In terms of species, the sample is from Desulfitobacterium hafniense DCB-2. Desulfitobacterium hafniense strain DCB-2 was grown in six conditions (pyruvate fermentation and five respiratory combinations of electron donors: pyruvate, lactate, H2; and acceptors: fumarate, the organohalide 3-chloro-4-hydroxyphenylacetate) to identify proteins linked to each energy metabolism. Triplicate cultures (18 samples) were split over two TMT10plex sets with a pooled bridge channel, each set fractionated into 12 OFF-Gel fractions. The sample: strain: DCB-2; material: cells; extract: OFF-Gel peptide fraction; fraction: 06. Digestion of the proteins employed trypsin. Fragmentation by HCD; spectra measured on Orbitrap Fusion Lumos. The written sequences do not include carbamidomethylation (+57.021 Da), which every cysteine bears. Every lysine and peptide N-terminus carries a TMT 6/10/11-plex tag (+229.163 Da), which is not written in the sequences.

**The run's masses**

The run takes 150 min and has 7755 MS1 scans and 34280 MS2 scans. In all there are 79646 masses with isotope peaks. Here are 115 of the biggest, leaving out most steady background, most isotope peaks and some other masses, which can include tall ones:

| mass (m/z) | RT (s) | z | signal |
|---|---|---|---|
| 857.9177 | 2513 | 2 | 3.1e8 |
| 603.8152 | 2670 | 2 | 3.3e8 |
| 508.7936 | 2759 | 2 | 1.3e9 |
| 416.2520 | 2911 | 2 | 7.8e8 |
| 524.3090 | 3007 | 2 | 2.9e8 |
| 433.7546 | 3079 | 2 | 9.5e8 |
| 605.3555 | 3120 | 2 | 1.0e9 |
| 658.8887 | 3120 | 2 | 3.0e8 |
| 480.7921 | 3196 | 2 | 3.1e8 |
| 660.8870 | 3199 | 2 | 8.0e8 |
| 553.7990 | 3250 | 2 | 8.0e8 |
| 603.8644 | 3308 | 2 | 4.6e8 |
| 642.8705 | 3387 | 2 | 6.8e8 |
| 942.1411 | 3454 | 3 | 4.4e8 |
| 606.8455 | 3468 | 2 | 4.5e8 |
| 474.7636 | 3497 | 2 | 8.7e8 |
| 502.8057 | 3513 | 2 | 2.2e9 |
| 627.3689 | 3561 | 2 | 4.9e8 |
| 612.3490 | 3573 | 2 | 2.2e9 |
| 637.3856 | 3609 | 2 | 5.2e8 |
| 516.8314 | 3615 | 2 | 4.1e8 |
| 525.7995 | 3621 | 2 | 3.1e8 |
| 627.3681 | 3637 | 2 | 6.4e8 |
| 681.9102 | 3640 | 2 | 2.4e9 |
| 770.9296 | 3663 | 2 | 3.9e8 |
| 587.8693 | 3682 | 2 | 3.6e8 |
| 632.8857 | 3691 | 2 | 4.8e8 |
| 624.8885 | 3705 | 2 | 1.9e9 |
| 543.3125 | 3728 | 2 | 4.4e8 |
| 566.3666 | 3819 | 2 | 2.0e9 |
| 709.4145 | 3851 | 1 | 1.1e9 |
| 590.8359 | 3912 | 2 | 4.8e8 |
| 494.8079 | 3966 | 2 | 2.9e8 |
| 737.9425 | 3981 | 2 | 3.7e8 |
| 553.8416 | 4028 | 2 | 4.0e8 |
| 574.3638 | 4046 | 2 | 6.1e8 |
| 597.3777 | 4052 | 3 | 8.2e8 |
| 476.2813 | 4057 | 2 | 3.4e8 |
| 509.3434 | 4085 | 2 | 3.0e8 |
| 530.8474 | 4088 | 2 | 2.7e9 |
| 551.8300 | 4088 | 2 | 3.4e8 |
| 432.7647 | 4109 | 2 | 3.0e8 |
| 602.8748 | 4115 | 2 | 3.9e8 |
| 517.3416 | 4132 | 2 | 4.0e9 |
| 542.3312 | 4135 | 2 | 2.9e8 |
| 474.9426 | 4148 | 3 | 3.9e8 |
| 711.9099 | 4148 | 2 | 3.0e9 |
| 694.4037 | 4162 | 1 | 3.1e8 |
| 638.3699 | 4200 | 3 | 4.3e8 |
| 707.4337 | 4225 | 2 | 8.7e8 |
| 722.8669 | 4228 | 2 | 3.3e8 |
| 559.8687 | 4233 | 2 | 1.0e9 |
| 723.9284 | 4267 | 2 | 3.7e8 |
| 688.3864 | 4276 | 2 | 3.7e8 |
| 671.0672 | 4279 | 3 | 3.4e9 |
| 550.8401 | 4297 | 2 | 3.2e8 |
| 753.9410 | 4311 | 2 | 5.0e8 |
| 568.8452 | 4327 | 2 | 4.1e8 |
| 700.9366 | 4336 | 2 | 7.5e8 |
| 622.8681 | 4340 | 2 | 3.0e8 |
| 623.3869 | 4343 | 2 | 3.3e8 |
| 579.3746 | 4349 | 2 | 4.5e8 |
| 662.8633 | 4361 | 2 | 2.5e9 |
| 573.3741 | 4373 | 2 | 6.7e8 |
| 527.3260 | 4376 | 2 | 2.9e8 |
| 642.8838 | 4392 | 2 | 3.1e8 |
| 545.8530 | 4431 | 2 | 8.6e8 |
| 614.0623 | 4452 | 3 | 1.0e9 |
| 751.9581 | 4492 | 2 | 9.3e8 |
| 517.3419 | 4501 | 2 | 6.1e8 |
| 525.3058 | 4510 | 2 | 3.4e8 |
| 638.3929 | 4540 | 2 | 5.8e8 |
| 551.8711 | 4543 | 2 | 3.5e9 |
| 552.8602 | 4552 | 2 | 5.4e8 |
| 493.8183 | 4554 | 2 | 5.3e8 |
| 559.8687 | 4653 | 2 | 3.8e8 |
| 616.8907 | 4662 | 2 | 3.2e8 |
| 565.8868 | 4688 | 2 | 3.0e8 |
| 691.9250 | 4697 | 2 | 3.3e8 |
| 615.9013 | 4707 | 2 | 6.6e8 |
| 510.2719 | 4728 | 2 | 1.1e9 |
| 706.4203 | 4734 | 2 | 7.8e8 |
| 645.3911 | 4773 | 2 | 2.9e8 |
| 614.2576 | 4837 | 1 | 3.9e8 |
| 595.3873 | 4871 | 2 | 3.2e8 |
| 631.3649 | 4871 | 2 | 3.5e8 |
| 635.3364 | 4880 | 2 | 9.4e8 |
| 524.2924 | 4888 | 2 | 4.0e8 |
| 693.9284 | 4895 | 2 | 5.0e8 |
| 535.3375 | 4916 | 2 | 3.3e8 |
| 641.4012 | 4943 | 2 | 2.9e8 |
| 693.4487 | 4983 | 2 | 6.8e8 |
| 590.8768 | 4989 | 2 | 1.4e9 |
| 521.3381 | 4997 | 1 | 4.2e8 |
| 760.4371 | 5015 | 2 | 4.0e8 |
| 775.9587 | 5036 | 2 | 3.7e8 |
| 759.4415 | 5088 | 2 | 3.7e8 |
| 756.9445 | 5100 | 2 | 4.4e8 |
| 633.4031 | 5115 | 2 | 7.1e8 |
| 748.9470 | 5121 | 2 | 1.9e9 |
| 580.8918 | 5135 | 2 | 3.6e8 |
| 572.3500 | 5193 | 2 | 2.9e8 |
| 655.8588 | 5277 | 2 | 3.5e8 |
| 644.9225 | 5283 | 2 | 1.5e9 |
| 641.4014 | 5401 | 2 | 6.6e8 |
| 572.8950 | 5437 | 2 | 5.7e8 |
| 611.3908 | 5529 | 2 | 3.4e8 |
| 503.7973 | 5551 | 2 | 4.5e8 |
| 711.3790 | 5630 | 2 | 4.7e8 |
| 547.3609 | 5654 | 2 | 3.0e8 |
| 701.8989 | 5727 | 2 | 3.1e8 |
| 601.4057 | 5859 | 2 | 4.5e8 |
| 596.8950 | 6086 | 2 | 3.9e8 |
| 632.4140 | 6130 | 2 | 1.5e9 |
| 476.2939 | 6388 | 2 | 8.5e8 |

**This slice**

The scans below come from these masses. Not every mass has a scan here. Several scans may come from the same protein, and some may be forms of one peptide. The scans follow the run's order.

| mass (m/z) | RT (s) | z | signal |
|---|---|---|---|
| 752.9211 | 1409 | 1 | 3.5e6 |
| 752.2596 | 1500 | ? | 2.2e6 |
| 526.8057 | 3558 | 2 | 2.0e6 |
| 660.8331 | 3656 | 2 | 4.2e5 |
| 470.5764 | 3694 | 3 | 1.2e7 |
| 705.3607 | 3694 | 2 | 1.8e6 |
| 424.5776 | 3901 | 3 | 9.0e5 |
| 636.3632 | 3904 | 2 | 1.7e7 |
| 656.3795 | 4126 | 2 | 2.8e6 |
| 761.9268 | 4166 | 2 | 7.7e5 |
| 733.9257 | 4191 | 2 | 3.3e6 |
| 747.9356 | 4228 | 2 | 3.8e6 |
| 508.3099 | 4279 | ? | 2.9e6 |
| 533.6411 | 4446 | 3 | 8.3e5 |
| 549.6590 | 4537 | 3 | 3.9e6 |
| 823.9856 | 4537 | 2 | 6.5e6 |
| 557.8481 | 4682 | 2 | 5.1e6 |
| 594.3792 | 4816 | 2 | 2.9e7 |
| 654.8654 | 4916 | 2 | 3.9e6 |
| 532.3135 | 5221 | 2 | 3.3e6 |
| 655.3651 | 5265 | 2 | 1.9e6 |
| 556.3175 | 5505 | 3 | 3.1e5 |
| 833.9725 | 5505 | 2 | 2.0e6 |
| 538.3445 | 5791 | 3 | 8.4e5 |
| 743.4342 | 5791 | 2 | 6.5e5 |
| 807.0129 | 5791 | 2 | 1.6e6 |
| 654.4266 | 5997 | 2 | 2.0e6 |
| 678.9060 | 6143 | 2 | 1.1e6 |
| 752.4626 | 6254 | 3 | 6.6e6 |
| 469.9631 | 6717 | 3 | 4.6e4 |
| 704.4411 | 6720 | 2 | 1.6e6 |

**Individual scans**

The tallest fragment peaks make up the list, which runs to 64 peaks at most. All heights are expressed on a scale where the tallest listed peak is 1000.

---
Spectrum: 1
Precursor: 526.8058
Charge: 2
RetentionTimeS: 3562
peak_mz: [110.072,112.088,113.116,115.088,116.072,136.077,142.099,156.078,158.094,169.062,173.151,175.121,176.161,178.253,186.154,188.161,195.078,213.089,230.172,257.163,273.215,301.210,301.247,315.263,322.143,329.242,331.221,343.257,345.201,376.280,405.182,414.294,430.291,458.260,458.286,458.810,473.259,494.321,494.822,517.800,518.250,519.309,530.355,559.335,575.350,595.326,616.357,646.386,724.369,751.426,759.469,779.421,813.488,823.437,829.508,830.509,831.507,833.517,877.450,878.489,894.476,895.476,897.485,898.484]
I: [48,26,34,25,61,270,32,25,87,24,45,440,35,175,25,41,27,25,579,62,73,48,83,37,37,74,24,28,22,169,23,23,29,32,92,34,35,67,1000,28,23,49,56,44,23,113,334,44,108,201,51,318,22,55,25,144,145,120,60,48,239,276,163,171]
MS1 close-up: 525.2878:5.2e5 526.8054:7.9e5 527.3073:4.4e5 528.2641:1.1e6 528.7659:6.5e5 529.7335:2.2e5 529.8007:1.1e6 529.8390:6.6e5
Call: VETGYVR [confident]
From: Cytidylate kinase (cmk, B8G2Q5)
Annotation: immonium R-NH3 112.088; immonium Y 136.077; y1-NH3 158.094; y1 175.121; cleaved tag 230.172; y2-NH3 257.163; a1 301.247; internal TGY 322.143; b1 329.242; a2 430.291; b2 458.286; precursor-H2O++ 517.800; b3 559.335; y5 595.326; b4 616.357; y6 724.369; a5 751.426; b5 779.421; b6 878.489

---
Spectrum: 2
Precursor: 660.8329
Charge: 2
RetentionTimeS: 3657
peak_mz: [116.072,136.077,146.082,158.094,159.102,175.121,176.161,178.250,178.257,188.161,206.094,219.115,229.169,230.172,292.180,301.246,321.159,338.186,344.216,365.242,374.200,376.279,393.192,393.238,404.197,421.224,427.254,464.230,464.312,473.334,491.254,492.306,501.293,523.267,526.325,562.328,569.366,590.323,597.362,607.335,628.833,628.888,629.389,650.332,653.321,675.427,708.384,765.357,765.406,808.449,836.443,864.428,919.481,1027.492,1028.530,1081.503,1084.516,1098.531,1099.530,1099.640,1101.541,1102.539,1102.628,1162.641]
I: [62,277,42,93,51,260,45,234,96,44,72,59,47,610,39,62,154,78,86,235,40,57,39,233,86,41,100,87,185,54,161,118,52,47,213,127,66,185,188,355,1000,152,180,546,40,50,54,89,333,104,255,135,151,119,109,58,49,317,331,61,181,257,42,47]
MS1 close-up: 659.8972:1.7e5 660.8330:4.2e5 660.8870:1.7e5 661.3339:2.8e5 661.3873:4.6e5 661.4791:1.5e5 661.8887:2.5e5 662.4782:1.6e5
Call: YVDTGAM(ox)YR [confident]
From: Cytidylate kinase (cmk, B8G2Q5)
Annotation: immonium Y 136.077; y1-NH3 158.094; y1 175.121; cleaved tag 230.172; y2-NH3 321.159; y2 338.186; a1 365.242; b1 393.238; y3-CH4SO 421.224; a2 464.312; b2 492.306; b3 607.335; precursor-CH4SO++ 628.833; y6-CH4SO 650.332; b4 708.384; y7-CH4SO 765.357; b5 765.406; a6 808.449; b6 836.443; y8-CH4SO 864.428; b7-CH4SO 919.481

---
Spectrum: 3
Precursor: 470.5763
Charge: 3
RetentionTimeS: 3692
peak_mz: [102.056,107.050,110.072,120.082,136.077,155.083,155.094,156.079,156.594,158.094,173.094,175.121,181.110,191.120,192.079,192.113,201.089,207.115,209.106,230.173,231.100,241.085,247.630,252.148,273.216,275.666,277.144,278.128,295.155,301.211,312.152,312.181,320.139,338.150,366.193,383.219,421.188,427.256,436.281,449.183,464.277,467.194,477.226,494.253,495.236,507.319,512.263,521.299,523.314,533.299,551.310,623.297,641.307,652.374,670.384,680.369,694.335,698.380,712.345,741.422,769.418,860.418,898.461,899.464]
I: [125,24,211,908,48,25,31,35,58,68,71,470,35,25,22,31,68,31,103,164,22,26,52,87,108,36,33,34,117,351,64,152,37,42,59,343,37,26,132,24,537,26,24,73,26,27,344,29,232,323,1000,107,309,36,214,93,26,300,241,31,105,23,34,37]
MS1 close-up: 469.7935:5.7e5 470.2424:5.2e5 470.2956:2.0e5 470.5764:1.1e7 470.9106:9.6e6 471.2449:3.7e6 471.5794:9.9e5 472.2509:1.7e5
Call: AYSFAEEAHR [confident]
From: GTP diphosphokinase (Dhaf_3609, B8FQT9)
Annotation: immonium E 102.056; immonium H 110.072; immonium F 120.082; immonium Y 136.077; y2++ 156.594; y1-NH3 158.094; internal AE-CO 173.094; y1 175.121; internal AH-CO 181.110; y3++ 192.113; internal AE 201.089; internal AH 209.106; cleaved tag 230.173; y4-H2O++ 247.630; a1 273.216; y2-NH3 295.155; b1 301.211; y5-H2O++ 312.152; y2 312.181; internal EAH-H2O 320.139; internal EAH 338.150; y3-NH3 366.193; y3 383.219; a2 436.281; b2 464.277; internal EEAH 467.194; y4-H2O 494.253; y4-NH3 495.236; y4 512.263; a3 523.314; b3-H2O 533.299; b3 551.310; y5-H2O 623.297; y5 641.307; a4 670.384; b4-H2O 680.369; y6-H2O 694.335; b4 698.380; y6 712.345; a5 741.422; b5 769.418; b6 898.461; b6 M+1 899.464

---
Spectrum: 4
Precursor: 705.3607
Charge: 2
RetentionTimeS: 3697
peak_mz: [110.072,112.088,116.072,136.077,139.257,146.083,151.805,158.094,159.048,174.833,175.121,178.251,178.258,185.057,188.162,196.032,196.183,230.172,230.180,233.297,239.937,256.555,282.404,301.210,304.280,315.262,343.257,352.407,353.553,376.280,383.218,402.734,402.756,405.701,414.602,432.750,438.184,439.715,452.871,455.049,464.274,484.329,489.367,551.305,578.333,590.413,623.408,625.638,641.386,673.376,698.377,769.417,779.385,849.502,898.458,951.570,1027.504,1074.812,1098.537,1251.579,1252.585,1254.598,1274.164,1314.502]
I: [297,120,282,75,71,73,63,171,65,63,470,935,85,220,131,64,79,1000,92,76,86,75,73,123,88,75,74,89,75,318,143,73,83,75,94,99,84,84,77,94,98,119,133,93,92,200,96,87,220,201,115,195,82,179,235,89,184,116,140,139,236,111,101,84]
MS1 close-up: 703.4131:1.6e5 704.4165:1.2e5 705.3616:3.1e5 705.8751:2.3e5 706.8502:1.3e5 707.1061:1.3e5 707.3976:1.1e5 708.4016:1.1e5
Same neutral mass as scan 3, at another charge and at about the same time. Recurring here: that scan's b1, b2, b3, b4, b5, b6, y1 and y3.
Call: AYSFAEEAHR [confident]
From: GTP diphosphokinase (Dhaf_3609, B8FQT9)
Annotation: immonium H 110.072; immonium R-NH3 112.088; immonium Y 136.077; y1-NH3 158.094; y1 175.121; cleaved tag 230.172; b1 301.210; y3 383.218; b2 464.274; b3 551.305; b4 698.377; b5 769.417; b6 898.458; b7 1027.504; b8 1098.537

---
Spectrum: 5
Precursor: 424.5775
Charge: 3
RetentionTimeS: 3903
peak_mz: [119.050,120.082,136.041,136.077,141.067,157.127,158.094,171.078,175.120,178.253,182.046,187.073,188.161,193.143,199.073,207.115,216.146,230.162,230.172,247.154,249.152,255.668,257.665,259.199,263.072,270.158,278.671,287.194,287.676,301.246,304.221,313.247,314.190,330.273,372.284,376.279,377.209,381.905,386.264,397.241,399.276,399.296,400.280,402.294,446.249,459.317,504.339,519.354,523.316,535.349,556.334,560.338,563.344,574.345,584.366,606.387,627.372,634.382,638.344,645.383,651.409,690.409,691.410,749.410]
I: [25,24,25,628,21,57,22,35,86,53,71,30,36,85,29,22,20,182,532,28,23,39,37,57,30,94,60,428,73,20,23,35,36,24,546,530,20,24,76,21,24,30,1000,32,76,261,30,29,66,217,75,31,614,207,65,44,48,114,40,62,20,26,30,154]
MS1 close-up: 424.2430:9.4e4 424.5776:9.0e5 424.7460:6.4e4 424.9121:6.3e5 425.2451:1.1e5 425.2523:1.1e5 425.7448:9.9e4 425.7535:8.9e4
Call: GIYADM(ox)K [confident]
From: Periplasmic binding protein (Dhaf_0343, B8G1N7)
Annotation: immonium Y 136.077; internal AD 187.073; cleaved tag 230.172; a1 259.199; internal DM(ox) 263.072; b1 287.194; a2 372.284; y1 376.279; b2 400.280; y2-CH4SO 459.317; y2 523.316; a3 535.349; b3 563.344; y3-CH4SO 574.345; a4 606.387; b4 634.382; y3 638.344; y4-CH4SO 645.383; b5 749.410

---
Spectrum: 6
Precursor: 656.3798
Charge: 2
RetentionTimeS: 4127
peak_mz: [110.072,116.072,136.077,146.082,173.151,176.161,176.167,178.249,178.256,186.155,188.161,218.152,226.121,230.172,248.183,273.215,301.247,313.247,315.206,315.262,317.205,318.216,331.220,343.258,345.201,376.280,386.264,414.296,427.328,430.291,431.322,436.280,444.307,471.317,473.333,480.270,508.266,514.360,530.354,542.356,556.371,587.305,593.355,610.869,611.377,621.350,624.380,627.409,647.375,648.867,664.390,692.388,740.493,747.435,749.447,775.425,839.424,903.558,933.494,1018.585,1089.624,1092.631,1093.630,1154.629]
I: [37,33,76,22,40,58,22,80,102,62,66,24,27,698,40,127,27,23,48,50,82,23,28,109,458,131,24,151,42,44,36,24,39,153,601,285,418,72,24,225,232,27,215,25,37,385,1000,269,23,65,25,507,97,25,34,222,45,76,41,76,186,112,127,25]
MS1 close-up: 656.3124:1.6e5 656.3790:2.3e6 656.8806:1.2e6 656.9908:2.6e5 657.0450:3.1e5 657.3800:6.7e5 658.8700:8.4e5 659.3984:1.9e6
Call: DYIAM(ox)PK [confident]
From: GTP diphosphokinase (Dhaf_3609, B8FQT9)
Annotation: immonium Y 136.077; cleaved tag 230.172; a1 317.205; b1 345.201; y1 376.280; y2 473.333; a2 480.270; b2 508.266; y3-CH4SO 556.371; a3 593.355; b3 621.350; precursor-CH4SO++ 624.380; y4-CH4SO 627.409; precursor-H2O++ 647.375; a4 664.390; b4 692.388; y5-CH4SO 740.493; b5-CH4SO 775.425; b5 839.424; y6-CH4SO 903.558

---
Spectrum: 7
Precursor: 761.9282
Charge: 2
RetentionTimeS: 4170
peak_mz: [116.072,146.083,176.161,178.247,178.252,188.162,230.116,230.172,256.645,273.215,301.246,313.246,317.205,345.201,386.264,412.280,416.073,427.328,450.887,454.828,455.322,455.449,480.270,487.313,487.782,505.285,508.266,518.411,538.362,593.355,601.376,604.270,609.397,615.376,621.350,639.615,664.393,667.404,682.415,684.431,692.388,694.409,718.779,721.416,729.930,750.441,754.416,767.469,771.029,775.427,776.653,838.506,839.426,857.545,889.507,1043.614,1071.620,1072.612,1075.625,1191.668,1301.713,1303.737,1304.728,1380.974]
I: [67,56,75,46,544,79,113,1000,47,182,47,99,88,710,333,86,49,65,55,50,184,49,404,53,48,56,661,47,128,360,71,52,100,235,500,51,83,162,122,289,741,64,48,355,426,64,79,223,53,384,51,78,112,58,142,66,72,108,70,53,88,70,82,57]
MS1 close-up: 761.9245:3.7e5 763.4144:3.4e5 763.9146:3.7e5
Against scan 6, this peptide measures about 211.10 Da heavier. The peaks in common include scan 6's b1, b2, b3, b4 and b5. Shifted by that mass: that scan's y2 to 684.431 (y4 here).
Call: DYIAM(ox)PKPN [confident]
From: GTP diphosphokinase (Dhaf_3609, B8FQT9)
Annotation: y2 230.116; cleaved tag 230.172; a1 317.205; b1 345.201; a2 480.270; b2 508.266; a3 593.355; b3 621.350; a4 664.393; y4-NH3 667.404; y4 684.431; b4 692.388; precursor-CH4SO++ 729.930; y5-CH4SO 767.469; b5-CH4SO 775.427; y6-CH4SO 838.506; b5 839.426

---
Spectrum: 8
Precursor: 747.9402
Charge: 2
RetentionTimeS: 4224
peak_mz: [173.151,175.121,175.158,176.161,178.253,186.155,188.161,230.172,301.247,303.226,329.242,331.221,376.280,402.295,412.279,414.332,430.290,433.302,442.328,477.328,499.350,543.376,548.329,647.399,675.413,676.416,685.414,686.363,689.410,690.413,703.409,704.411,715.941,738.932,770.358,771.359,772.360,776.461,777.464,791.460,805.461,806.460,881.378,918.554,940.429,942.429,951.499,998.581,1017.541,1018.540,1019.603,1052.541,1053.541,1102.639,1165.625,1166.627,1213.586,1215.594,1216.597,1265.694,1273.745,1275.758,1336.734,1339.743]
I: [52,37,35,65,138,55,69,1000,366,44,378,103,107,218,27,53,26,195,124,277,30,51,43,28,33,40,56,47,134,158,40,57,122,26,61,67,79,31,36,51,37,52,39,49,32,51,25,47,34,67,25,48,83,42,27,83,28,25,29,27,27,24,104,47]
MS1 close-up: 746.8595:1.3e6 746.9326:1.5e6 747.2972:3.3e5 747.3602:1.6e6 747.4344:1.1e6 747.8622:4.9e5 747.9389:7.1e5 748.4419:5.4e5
Call: VM(ox)TATVVDGK [confident]
From: ABC transporter related (Dhaf_2630, B8FVE7)
Annotation: cleaved tag 230.172; a1 301.247; b1 329.242; y1 376.280; b2-CH4SO 412.279; y2 433.302; y3 548.329; y4 647.399; b5-CH4SO 685.414; precursor-CH4SO++ 715.941; precursor-H2O++ 738.932; y7 918.554; b8-CH4SO 998.581; y8 1019.603; y9-CH4SO 1102.639

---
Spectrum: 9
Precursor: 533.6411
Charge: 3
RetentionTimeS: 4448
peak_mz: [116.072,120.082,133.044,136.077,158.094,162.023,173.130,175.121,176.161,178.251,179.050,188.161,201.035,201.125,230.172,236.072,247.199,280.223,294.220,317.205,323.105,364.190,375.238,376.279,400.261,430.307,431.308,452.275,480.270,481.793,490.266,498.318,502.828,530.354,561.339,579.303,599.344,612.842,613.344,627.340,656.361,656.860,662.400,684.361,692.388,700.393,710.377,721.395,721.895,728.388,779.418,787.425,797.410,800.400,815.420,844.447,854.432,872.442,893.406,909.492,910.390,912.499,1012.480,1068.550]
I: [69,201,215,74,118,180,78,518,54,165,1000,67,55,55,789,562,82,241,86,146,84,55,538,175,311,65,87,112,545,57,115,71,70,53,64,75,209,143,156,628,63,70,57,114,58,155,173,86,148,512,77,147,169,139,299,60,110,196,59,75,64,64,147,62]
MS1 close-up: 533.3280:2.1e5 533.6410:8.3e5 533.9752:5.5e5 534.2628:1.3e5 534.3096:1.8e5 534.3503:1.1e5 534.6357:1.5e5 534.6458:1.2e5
Call: KPDYFN(deam)SLR [confident]
From: Periplasmic binding protein (Dhaf_0343, B8G1N7)
Annotation: immonium F 120.082; immonium Y 136.077; y1-NH3 158.094; y1 175.121; cleaved tag 230.172; b1++ 294.220; y3 375.238; b3++ 400.261; b4++ 481.793; y4 490.266; b6++ 612.842; b6++ M+1 613.344; b7++ 656.361; b7++ M+1 656.860; y6 800.400; y8 1012.480

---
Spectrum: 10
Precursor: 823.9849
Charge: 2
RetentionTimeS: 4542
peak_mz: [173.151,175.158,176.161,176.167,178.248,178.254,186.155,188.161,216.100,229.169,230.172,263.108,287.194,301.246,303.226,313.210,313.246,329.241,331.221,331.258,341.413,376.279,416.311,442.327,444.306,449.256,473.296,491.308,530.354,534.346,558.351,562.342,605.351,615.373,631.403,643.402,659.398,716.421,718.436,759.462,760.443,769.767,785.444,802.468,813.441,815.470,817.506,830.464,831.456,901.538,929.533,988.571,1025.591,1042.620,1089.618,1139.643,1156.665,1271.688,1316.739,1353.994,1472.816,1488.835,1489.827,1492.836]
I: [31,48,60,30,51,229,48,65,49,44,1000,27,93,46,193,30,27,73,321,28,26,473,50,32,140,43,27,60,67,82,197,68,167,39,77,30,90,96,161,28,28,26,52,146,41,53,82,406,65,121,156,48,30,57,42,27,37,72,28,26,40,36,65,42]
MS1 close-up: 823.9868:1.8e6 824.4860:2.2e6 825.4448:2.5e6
Call: TLNTGNVINDK [confident]
From: Cupin 2 conserved barrel domain protein (Dhaf_4683, B8FXS9)
Annotation: internal NT 216.100; cleaved tag 230.172; a1 303.226; b1 331.221; y1 376.279; a2 416.311; b2 444.306; y2-H2O 473.296; y2 491.308; a3 530.354; b3 558.351; y3 605.351; a4 631.403; b4 659.398; b5 716.421; y4 718.436; a6 802.468; b6-NH3 813.441; precursor-NH3++ 815.470; y5 817.506; b6 830.464; a7 901.538; b7 929.533; y7 988.571; b8-NH3 1025.591; b8 1042.620; y8 1089.618; b9-NH3 1139.643; b9 1156.665; b10 1271.688; y10 1316.739

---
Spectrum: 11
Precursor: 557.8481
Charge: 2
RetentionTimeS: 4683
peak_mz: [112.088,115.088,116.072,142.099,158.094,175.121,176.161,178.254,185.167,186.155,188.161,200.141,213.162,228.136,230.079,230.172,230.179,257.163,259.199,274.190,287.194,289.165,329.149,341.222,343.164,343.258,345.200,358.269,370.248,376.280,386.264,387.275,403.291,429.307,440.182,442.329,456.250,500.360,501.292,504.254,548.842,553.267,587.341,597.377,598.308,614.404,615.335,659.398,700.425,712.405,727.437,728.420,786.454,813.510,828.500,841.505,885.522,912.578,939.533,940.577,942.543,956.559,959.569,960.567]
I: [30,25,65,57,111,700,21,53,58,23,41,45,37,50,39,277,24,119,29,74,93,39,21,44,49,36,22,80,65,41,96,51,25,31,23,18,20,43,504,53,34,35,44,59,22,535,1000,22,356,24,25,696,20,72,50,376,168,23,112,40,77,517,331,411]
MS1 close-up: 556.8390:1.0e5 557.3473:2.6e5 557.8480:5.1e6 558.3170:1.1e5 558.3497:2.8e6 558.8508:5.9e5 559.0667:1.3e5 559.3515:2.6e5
Call: GVDNILVR [confident]
From: GTP diphosphokinase (Dhaf_3609, B8FQT9)
Annotation: immonium R-NH3 112.088; y1-NH3 158.094; y1 175.121; internal LV-CO 185.167; internal NI-CO 200.141; internal LV 213.162; internal NI 228.136; internal DN 230.079; cleaved tag 230.172; y2-NH3 257.163; a1 259.199; y2 274.190; b1 287.194; internal VDN 329.149; internal NIL 341.222; internal DNI 343.164; a2 358.269; y3-NH3 370.248; b2 386.264; y3 387.275; internal DNIL 456.250; y4 500.360; b3 501.292; precursor-H2O++ 548.842; a4 587.341; y5-NH3 597.377; b4-NH3 598.308; y5 614.404; b4 615.335; a5 700.425; y6-NH3 712.405; b5 728.420; a6 813.510; y7 828.500; b6 841.505; a7 912.578; b7 940.577

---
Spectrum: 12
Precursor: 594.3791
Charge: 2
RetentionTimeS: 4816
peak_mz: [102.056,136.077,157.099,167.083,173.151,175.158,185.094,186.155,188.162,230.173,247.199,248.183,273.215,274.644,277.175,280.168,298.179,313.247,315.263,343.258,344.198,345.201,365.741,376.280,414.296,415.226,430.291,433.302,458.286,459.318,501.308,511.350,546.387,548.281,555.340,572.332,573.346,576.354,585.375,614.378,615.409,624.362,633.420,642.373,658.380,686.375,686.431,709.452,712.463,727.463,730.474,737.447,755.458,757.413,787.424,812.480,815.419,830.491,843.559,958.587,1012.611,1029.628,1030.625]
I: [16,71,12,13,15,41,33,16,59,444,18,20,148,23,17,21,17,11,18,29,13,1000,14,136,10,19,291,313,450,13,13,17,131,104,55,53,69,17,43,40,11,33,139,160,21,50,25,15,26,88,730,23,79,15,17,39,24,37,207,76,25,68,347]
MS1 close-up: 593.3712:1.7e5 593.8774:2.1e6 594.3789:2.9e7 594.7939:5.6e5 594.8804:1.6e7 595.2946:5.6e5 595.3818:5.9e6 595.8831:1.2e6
Call: DLPSIGK [confident]
From: Periplasmic binding protein (Dhaf_0343, B8G1N7)
Annotation: internal PS-CO 157.099; internal PS-H2O 167.083; internal PS 185.094; cleaved tag 230.173; internal LPS-H2O 280.168; internal LPS 298.179; b1 345.201; y5++ 365.741; y1 376.280; a2 430.291; y2 433.302; b2 458.286; y3 546.387; b3 555.340; precursor-H2O++ 585.375; a4 614.378; y4-H2O 615.409; b4-H2O 624.362; y4 633.420; b4 642.373; y5-H2O 712.463; a5 727.463; y5 730.474; b5-H2O 737.447; b5 755.458; b6 812.480; y6 843.559

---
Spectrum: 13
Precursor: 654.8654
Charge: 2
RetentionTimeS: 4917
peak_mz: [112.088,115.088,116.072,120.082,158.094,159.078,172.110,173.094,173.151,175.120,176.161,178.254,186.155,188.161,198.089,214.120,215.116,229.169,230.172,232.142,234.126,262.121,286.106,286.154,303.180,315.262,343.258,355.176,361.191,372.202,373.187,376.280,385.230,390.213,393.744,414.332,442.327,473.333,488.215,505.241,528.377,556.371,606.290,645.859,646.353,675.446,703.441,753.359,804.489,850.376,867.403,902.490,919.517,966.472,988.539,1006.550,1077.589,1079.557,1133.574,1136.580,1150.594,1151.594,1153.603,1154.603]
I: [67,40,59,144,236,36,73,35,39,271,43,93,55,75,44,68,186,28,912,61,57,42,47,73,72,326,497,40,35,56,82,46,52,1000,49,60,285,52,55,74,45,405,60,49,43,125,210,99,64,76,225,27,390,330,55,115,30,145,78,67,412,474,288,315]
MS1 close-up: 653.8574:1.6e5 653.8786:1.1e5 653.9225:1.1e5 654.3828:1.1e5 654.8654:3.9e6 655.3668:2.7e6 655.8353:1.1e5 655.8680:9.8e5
Call: LVNFTDSAGR [confident]
From: Periplasmic binding protein (Dhaf_4265, B8FUK0)
Annotation: immonium R-NH3 112.088; immonium F 120.082; y1-NH3 158.094; internal SA 159.078; y1 175.120; internal VN 214.120; y2-NH3 215.116; cleaved tag 230.172; y2 232.142; internal NF-CO 234.126; internal NF 262.121; y3-NH3 286.154; y3 303.180; a1 315.262; b1 343.258; internal VNF 361.191; y4-H2O 372.202; y4-NH3 373.187; y4 390.213; a2 414.332; b2 442.327; y5-NH3 488.215; y5 505.241; a3 528.377; b3 556.371; y6 606.290; precursor-H2O++ 645.859; precursor-NH3++ 646.353; a4 675.446; b4 703.441; y7 753.359; b5 804.489; y8-NH3 850.376; y8 867.403; b6-NH3 902.490; b6 919.517; y9 966.472; b7-H2O 988.539; b7 1006.550; b8 1077.589

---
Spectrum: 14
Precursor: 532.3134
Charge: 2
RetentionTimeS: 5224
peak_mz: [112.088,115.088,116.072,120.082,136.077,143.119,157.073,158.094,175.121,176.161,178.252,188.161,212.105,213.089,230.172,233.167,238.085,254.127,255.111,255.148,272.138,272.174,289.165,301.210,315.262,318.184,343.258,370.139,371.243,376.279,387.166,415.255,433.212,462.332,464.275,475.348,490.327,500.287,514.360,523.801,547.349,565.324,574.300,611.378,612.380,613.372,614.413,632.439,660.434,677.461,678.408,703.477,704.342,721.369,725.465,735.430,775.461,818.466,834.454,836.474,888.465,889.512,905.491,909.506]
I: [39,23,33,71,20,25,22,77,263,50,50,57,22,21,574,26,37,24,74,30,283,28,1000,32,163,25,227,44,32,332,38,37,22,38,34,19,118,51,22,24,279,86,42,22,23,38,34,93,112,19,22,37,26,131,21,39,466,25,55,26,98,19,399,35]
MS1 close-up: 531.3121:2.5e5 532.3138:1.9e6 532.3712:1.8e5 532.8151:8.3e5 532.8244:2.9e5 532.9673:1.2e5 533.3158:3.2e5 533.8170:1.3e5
Call: LFGLDNR [confident]
From: Uncharacterized protein (Dhaf_4671, B8FXR7)
Annotation: immonium R-NH3 112.088; immonium F 120.082; y1-NH3 158.094; y1 175.121; cleaved tag 230.172; y2-NH3 272.138; y2 289.165; a1 315.262; internal FGL 318.184; b1 343.258; y3-NH3 387.166; internal FGLD 433.212; a2 462.332; b2 490.327; precursor-NH3++ 523.801; b3 547.349; y5 574.300; a4 632.439; b4 660.434; y6-NH3 704.342; y6 721.369; b5 775.461; b6 889.512

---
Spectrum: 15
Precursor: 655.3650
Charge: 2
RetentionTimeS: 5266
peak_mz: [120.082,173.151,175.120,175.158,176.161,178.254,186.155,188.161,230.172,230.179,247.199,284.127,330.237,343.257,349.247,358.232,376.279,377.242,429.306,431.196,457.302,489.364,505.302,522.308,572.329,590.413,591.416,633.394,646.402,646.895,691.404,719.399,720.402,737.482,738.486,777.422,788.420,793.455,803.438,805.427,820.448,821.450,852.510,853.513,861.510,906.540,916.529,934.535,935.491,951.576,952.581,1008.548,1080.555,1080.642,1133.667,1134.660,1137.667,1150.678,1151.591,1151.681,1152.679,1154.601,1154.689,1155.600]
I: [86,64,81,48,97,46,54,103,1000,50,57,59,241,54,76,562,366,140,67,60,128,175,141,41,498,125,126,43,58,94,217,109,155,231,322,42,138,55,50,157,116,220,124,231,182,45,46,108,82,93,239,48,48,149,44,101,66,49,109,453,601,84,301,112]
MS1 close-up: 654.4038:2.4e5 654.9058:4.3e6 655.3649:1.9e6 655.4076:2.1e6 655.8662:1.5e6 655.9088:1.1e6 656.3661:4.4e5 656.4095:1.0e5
Call: FQPGEFISR [possible]
From: Anthranilate synthase (Dhaf_4375, B8FVH8), if the peptide is right
Annotation: immonium F 120.082; y1 175.120; cleaved tag 230.172; a1 349.247; b1 377.242; b2 505.302; y4 522.308; b5 788.420; y7 805.427; b6 935.491

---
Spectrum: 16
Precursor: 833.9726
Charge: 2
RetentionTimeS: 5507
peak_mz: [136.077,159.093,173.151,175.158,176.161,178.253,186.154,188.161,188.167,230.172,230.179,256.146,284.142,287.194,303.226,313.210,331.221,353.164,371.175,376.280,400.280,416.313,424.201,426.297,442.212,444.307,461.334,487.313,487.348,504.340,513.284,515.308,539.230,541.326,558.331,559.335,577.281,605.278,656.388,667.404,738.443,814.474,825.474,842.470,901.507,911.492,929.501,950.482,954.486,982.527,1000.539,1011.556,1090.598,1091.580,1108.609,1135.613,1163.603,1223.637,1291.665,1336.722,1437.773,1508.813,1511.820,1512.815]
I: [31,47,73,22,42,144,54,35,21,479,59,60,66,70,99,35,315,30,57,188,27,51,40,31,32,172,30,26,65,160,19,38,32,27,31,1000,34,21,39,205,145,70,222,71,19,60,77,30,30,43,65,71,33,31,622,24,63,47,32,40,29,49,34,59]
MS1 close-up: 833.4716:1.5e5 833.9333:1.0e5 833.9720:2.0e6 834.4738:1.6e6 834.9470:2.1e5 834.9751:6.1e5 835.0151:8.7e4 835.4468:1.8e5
Call: TIDPWSAYQK [confident]
From: Anthranilate synthase (Dhaf_4375, B8FVH8)
Annotation: immonium Y 136.077; immonium W 159.093; cleaved tag 230.172; internal PW-CO 256.146; internal PW 284.142; a1 303.226; b1 331.221; internal PWS-H2O 353.164; internal PWS 371.175; y1 376.280; a2 416.313; b2-H2O 426.297; internal PWSA 442.212; b2 444.307; y2-NH3 487.313; y2 504.340; b3-H2O 541.326; b3 559.335; internal PWSAY 605.278; b4 656.388; y3 667.404; y4 738.443; a5 814.474; y5 825.474; b5 842.470; a6 901.507; b6-H2O 911.492; b6 929.501; b7-H2O 982.527; b7 1000.539; y6 1011.556; y7-H2O 1090.598; y7-NH3 1091.580; y7 1108.609; a8 1135.613; b8 1163.603; y8 1223.637; b9 1291.665; y9 1336.722

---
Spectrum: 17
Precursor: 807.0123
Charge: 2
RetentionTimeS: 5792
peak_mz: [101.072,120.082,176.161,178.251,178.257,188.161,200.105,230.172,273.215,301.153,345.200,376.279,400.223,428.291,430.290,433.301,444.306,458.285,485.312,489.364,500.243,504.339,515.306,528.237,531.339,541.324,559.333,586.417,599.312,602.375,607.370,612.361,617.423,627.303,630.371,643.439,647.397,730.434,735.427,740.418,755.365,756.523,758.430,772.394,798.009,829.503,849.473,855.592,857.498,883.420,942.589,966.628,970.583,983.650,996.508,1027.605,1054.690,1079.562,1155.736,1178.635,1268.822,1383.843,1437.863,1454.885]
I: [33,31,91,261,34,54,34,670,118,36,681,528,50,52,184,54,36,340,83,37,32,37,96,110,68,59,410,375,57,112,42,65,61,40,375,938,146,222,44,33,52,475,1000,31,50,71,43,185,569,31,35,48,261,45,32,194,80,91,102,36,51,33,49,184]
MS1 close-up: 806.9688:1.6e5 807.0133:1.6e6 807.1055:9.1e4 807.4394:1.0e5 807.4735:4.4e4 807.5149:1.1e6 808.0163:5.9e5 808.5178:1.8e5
Call: DITAQVIGPLK [confident]
From: Uncharacterized protein (Dhaf_4671, B8FXR7)
Annotation: immonium Q 101.072; internal AQ 200.105; cleaved tag 230.172; internal TAQ 301.153; b1 345.200; y1 376.279; internal TAQV 400.223; a2 430.290; b2 458.285; y2 489.364; a3 531.339; b3-H2O 541.324; b3 559.333; y3 586.417; a4 602.375; b4-H2O 612.361; b4 630.371; y4 643.439; a5 730.434; b5-H2O 740.418; y5 756.523; b5 758.430; precursor-H2O++ 798.009; a6 829.503; y6 855.592; b6 857.498; a7 942.589; y7-NH3 966.628; b7 970.583; y7 983.650; b8 1027.605; y8 1054.690; y9 1155.736; y10 1268.822

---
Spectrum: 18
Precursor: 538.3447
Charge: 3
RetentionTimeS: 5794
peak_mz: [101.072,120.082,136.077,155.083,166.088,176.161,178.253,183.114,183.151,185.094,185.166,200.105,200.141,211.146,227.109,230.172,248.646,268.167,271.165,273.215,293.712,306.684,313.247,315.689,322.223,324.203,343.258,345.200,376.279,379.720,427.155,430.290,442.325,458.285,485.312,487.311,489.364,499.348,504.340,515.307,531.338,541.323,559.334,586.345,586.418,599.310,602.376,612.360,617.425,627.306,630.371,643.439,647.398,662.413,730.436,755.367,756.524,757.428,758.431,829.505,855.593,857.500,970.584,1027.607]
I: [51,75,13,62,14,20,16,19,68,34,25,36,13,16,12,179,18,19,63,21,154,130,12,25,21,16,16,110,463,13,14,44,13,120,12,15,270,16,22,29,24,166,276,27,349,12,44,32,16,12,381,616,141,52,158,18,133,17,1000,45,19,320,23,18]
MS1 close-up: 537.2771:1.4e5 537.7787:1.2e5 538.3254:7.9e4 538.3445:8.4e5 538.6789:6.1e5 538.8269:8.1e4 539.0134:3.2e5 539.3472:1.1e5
The same neutral mass as scan 17, in a different charge state and at about the same time. The peaks in common include that scan's b7, b8, y1, y2, y3, y4, y5 and y6.
Call: DITAQVIGPLK [confident]
From: Uncharacterized protein (Dhaf_4671, B8FXR7)
Annotation: immonium Q 101.072; internal GP 155.083; internal PL-CO 183.151; internal AQ 200.105; internal PL 211.146; cleaved tag 230.172; internal IGP 268.167; y3++ 293.712; y4++ 322.223; b1 345.200; y1 376.279; a2 430.290; b2 458.285; y2 489.364; a3 531.338; b3-H2O 541.323; b3 559.334; y3 586.418; a4 602.376; b4-H2O 612.360; b4 630.371; y4 643.439; a5 730.436; y5 756.524; b5 758.431; a6 829.505; y6 855.593; b6 857.500; b7 970.584; b8 1027.607

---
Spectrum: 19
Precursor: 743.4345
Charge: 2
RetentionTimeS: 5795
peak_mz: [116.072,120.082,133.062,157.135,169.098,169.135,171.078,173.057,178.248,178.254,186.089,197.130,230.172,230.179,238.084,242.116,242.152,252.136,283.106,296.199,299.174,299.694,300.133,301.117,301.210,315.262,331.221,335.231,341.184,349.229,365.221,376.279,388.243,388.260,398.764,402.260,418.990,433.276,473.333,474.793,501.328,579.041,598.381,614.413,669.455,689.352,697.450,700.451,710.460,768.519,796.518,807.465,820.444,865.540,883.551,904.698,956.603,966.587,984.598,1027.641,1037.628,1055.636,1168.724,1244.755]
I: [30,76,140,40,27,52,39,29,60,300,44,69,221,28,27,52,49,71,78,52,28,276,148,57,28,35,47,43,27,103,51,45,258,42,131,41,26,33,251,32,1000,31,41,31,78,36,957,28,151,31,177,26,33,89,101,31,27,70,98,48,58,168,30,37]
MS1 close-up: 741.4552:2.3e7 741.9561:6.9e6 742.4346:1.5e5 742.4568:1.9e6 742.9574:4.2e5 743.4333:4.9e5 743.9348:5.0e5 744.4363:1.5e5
Call: TGIPVVSTAIQGN [confident]
From: Periplasmic binding protein (Dhaf_0343, B8G1N7)
Annotation: y1 133.062; internal PV-CO 169.135; y2-NH3 173.057; internal QG 186.089; internal PV 197.130; cleaved tag 230.172; internal IQ 242.152; internal PVV 296.199; internal IQG 299.174; y3-H2O 300.133; y3-NH3 301.117; b1 331.221; b2 388.243; a3 473.333; b3 501.328; b4 598.381; a5 669.455; b5 697.450; a6 768.519; b6 796.518; b7-H2O 865.540; b7 883.551; a8 956.603; b8-H2O 966.587; b8 984.598; a9 1027.641; b9-H2O 1037.628; b9 1055.636; b10 1168.724

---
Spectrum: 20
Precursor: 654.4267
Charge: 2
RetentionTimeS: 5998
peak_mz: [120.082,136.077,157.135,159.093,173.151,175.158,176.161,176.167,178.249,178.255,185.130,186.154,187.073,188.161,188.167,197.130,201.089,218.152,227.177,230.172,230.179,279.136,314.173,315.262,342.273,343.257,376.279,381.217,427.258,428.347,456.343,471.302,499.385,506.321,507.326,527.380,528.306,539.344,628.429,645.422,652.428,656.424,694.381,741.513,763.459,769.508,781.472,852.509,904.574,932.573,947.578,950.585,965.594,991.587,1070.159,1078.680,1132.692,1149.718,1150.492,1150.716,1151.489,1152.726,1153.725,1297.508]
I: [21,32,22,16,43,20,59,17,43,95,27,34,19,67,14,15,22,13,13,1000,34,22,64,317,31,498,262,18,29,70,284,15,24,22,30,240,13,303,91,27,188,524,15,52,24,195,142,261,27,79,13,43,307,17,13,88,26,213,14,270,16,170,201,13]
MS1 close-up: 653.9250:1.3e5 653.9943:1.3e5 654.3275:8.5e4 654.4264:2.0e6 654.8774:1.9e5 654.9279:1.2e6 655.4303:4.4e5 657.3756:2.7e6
Call: LLAEIYK [confident]
From: AAA ATPase central domain protein (Dhaf_3309, B8G2H7)
Annotation: immonium Y 136.077; internal LA-CO 157.135; internal LA 185.130; internal AE 201.089; cleaved tag 230.172; internal LAE 314.173; a1 315.262; b1 343.257; y1 376.279; internal LAEI 427.258; a2 428.347; b2 456.343; a3 499.385; b3 527.380; y2 539.344; a4 628.429; precursor-H2O++ 645.422; y3 652.428; b4 656.424; a5 741.513; y4-H2O 763.459; b5 769.508; y4 781.472; y5 852.509; a6 904.574; b6 932.573; y6-H2O 947.578; y6 965.594

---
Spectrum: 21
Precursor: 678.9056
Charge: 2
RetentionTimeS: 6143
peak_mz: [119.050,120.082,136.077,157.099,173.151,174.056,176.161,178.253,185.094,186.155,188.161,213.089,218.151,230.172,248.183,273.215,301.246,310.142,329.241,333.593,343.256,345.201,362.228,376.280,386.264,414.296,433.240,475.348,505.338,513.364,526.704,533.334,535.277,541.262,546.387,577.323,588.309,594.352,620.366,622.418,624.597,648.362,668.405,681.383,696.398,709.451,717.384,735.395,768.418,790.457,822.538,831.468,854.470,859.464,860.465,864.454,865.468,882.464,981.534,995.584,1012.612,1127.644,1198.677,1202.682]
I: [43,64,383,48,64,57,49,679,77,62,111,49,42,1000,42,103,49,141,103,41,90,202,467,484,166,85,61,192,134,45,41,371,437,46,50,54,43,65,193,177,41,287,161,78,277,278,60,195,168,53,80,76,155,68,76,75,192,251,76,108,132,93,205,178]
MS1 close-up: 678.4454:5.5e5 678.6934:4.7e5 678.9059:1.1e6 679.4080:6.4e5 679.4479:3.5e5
Call: DW(kyn)LSFVK [probable]
From: GTP diphosphokinase (Dhaf_3609, B8FQT9)
Annotation: immonium F 120.082; cleaved tag 230.172; b1 345.201; y1 376.280; y2 475.348; b2 535.277; a3 620.366; y3 622.418; b3 648.362; y4 709.451; b4-H2O 717.384; b4 735.395; y5 822.538; a5 854.470; b5-H2O 864.454; b5 882.464; b6 981.534; y6-NH3 995.584; y6 1012.612

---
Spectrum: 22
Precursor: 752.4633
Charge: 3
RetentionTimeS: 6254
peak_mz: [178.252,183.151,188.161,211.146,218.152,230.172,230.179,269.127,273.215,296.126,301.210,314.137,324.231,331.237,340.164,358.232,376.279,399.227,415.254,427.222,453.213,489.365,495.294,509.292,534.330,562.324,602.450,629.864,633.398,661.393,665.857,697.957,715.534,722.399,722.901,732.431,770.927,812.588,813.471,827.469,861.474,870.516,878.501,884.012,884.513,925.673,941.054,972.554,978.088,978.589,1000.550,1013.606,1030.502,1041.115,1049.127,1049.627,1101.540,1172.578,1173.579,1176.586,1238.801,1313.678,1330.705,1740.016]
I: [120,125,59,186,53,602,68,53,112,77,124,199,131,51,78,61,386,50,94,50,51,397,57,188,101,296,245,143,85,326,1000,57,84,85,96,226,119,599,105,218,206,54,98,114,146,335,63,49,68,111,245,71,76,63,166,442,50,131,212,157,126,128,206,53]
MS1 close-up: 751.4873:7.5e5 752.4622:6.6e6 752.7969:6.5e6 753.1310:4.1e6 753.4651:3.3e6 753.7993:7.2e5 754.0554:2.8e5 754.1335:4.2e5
Call: AGGFVAERPTDIPLILK [confident]
From: CoA-binding domain protein (Dhaf_3087, B8G049)
Annotation: internal IP-CO 183.151; internal IP 211.146; cleaved tag 230.172; a1 273.215; internal PTD-H2O 296.126; b1 301.210; internal PTD 314.137; internal IPL 324.231; b2 358.232; y1 376.279; b3 415.254; internal PTDI 427.222; y2 489.365; b8++ 509.292; a4 534.330; b4 562.324; y3 602.450; a5 633.398; b5 661.393; b11++ 665.857; y10++ 697.957; y4 715.534; b12++ 722.399; b12++ M+1 722.901; b6 732.431; b13++ 770.927; y5 812.588; b14++ 827.469; b7 861.474; b15++ 884.012; b15++ M+1 884.513; y6 925.673; y16++ 978.088; y16++ M+1 978.589; b8-NH3 1000.550; y9 1238.801; b11-NH3 1313.678; b11 1330.705

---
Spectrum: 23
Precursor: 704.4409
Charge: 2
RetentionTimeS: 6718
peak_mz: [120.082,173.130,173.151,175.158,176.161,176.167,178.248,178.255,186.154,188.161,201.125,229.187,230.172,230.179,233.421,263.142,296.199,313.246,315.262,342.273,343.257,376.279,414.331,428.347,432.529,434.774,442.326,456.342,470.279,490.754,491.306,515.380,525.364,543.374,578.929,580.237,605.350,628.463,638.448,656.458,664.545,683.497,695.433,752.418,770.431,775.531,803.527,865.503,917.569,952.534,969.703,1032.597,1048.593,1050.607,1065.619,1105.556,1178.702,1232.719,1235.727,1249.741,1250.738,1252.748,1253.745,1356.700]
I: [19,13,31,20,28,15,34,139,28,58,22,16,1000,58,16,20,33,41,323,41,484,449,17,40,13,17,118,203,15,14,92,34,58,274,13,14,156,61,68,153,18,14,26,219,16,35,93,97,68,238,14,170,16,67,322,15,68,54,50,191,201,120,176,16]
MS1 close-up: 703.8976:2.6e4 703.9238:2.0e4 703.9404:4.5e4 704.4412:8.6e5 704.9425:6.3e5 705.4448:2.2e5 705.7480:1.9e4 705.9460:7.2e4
Call: ILSLFNDK [confident]
From: Cytidylate kinase (cmk, B8G2Q5)
Annotation: immonium F 120.082; internal LS-CO 173.130; internal LS 201.125; cleaved tag 230.172; a1 315.262; b1 343.257; y1 376.279; a2 428.347; b2 456.342; y2 491.306; a3 515.380; b3-H2O 525.364; b3 543.374; y3 605.350; a4 628.463; b4-H2O 638.448; b4 656.458; precursor-H2O++ 695.433; y4 752.418; a5 775.531; b5 803.527; y5 865.503; b6 917.569; y6 952.534; b7 1032.597; y7-NH3 1048.593; y7 1065.619

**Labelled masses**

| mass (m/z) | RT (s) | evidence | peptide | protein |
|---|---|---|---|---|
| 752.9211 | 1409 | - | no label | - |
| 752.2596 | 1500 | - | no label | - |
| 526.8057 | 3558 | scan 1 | VETGYVR | cmk |
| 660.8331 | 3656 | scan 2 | YVDTGAM(ox)YR | cmk |
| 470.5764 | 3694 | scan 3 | AYSFAEEAHR | GTP diphosphokinase (B8FQT9) |
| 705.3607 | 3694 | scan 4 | AYSFAEEAHR | GTP diphosphokinase (B8FQT9) |
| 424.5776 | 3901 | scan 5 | GIYADM(ox)K | Periplasmic binding protein (B8G1N7) |
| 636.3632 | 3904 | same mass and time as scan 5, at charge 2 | GIYADM(ox)K | Periplasmic binding protein (B8G1N7) |
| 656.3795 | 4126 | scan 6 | DYIAM(ox)PK | GTP diphosphokinase (B8FQT9) |
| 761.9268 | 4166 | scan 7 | DYIAM(ox)PKPN | GTP diphosphokinase (B8FQT9) |
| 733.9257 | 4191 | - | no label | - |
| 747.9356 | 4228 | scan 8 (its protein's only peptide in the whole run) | VM(ox)TATVVDGK | ABC transporter related (B8FVE7) (rests on one peptide) |
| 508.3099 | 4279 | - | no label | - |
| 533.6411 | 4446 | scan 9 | KPDYFN(deam)SLR | Periplasmic binding protein (B8G1N7) |
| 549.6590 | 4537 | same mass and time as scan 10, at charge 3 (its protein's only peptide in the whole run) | TLNTGNVINDK | Cupin 2 conserved barrel domain protein (B8FXS9) (rests on one peptide) |
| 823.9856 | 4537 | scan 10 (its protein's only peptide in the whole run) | TLNTGNVINDK | Cupin 2 conserved barrel domain protein (B8FXS9) (rests on one peptide) |
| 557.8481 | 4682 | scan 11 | GVDNILVR | GTP diphosphokinase (B8FQT9) |
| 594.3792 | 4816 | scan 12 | DLPSIGK | Periplasmic binding protein (B8G1N7) |
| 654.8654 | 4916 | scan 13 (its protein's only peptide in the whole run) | LVNFTDSAGR | Periplasmic binding protein (B8FUK0) (rests on one peptide) |
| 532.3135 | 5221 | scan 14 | LFGLDNR | Uncharacterized protein (B8FXR7) |
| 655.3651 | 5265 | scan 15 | FQPGEFISR (uncertain) | Anthranilate synthase (B8FVH8), if the peptide is right |
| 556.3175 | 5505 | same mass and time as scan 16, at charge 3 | TIDPWSAYQK | Anthranilate synthase (B8FVH8) |
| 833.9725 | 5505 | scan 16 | TIDPWSAYQK | Anthranilate synthase (B8FVH8) |
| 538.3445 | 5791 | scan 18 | DITAQVIGPLK | Uncharacterized protein (B8FXR7) |
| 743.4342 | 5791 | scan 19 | TGIPVVSTAIQGN | Periplasmic binding protein (B8G1N7) |
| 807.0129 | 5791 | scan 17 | DITAQVIGPLK | Uncharacterized protein (B8FXR7) |
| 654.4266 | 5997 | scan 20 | LLAEIYK | AAA ATPase central domain protein (B8G2H7) |
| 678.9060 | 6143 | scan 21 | DW(kyn)LSFVK | GTP diphosphokinase (B8FQT9) |
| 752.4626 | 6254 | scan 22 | AGGFVAERPTDIPLILK | CoA-binding domain protein (B8G049) |
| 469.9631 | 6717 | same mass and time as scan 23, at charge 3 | ILSLFNDK | cmk |
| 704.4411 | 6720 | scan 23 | ILSLFNDK | cmk |

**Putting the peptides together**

- Scans 1, 2 and 23: 3 peptides of Cytidylate kinase (cmk, B8G2Q5). These scans cover residues 32-40 and 214-228 of its 232 residues.
- Scans 3, 4, 6, 7, 11 and 21: 5 peptides of GTP diphosphokinase (Dhaf_3609, B8FQT9). These scans cover residues 24-33, 291-299, 456-462 and 582-589 of its 726 residues.
- Scans 5, 9, 12 and 19: 4 peptides of Periplasmic binding protein (Dhaf_0343, B8G1N7). These scans cover residues 107-113, 150-162, 287-295 and 354-360 of its 373 residues.
- Scans 14, 17 and 18: 2 peptides of Uncharacterized protein (Dhaf_4671, B8FXR7). These scans cover residues 207-213 and 378-388 of its 449 residues.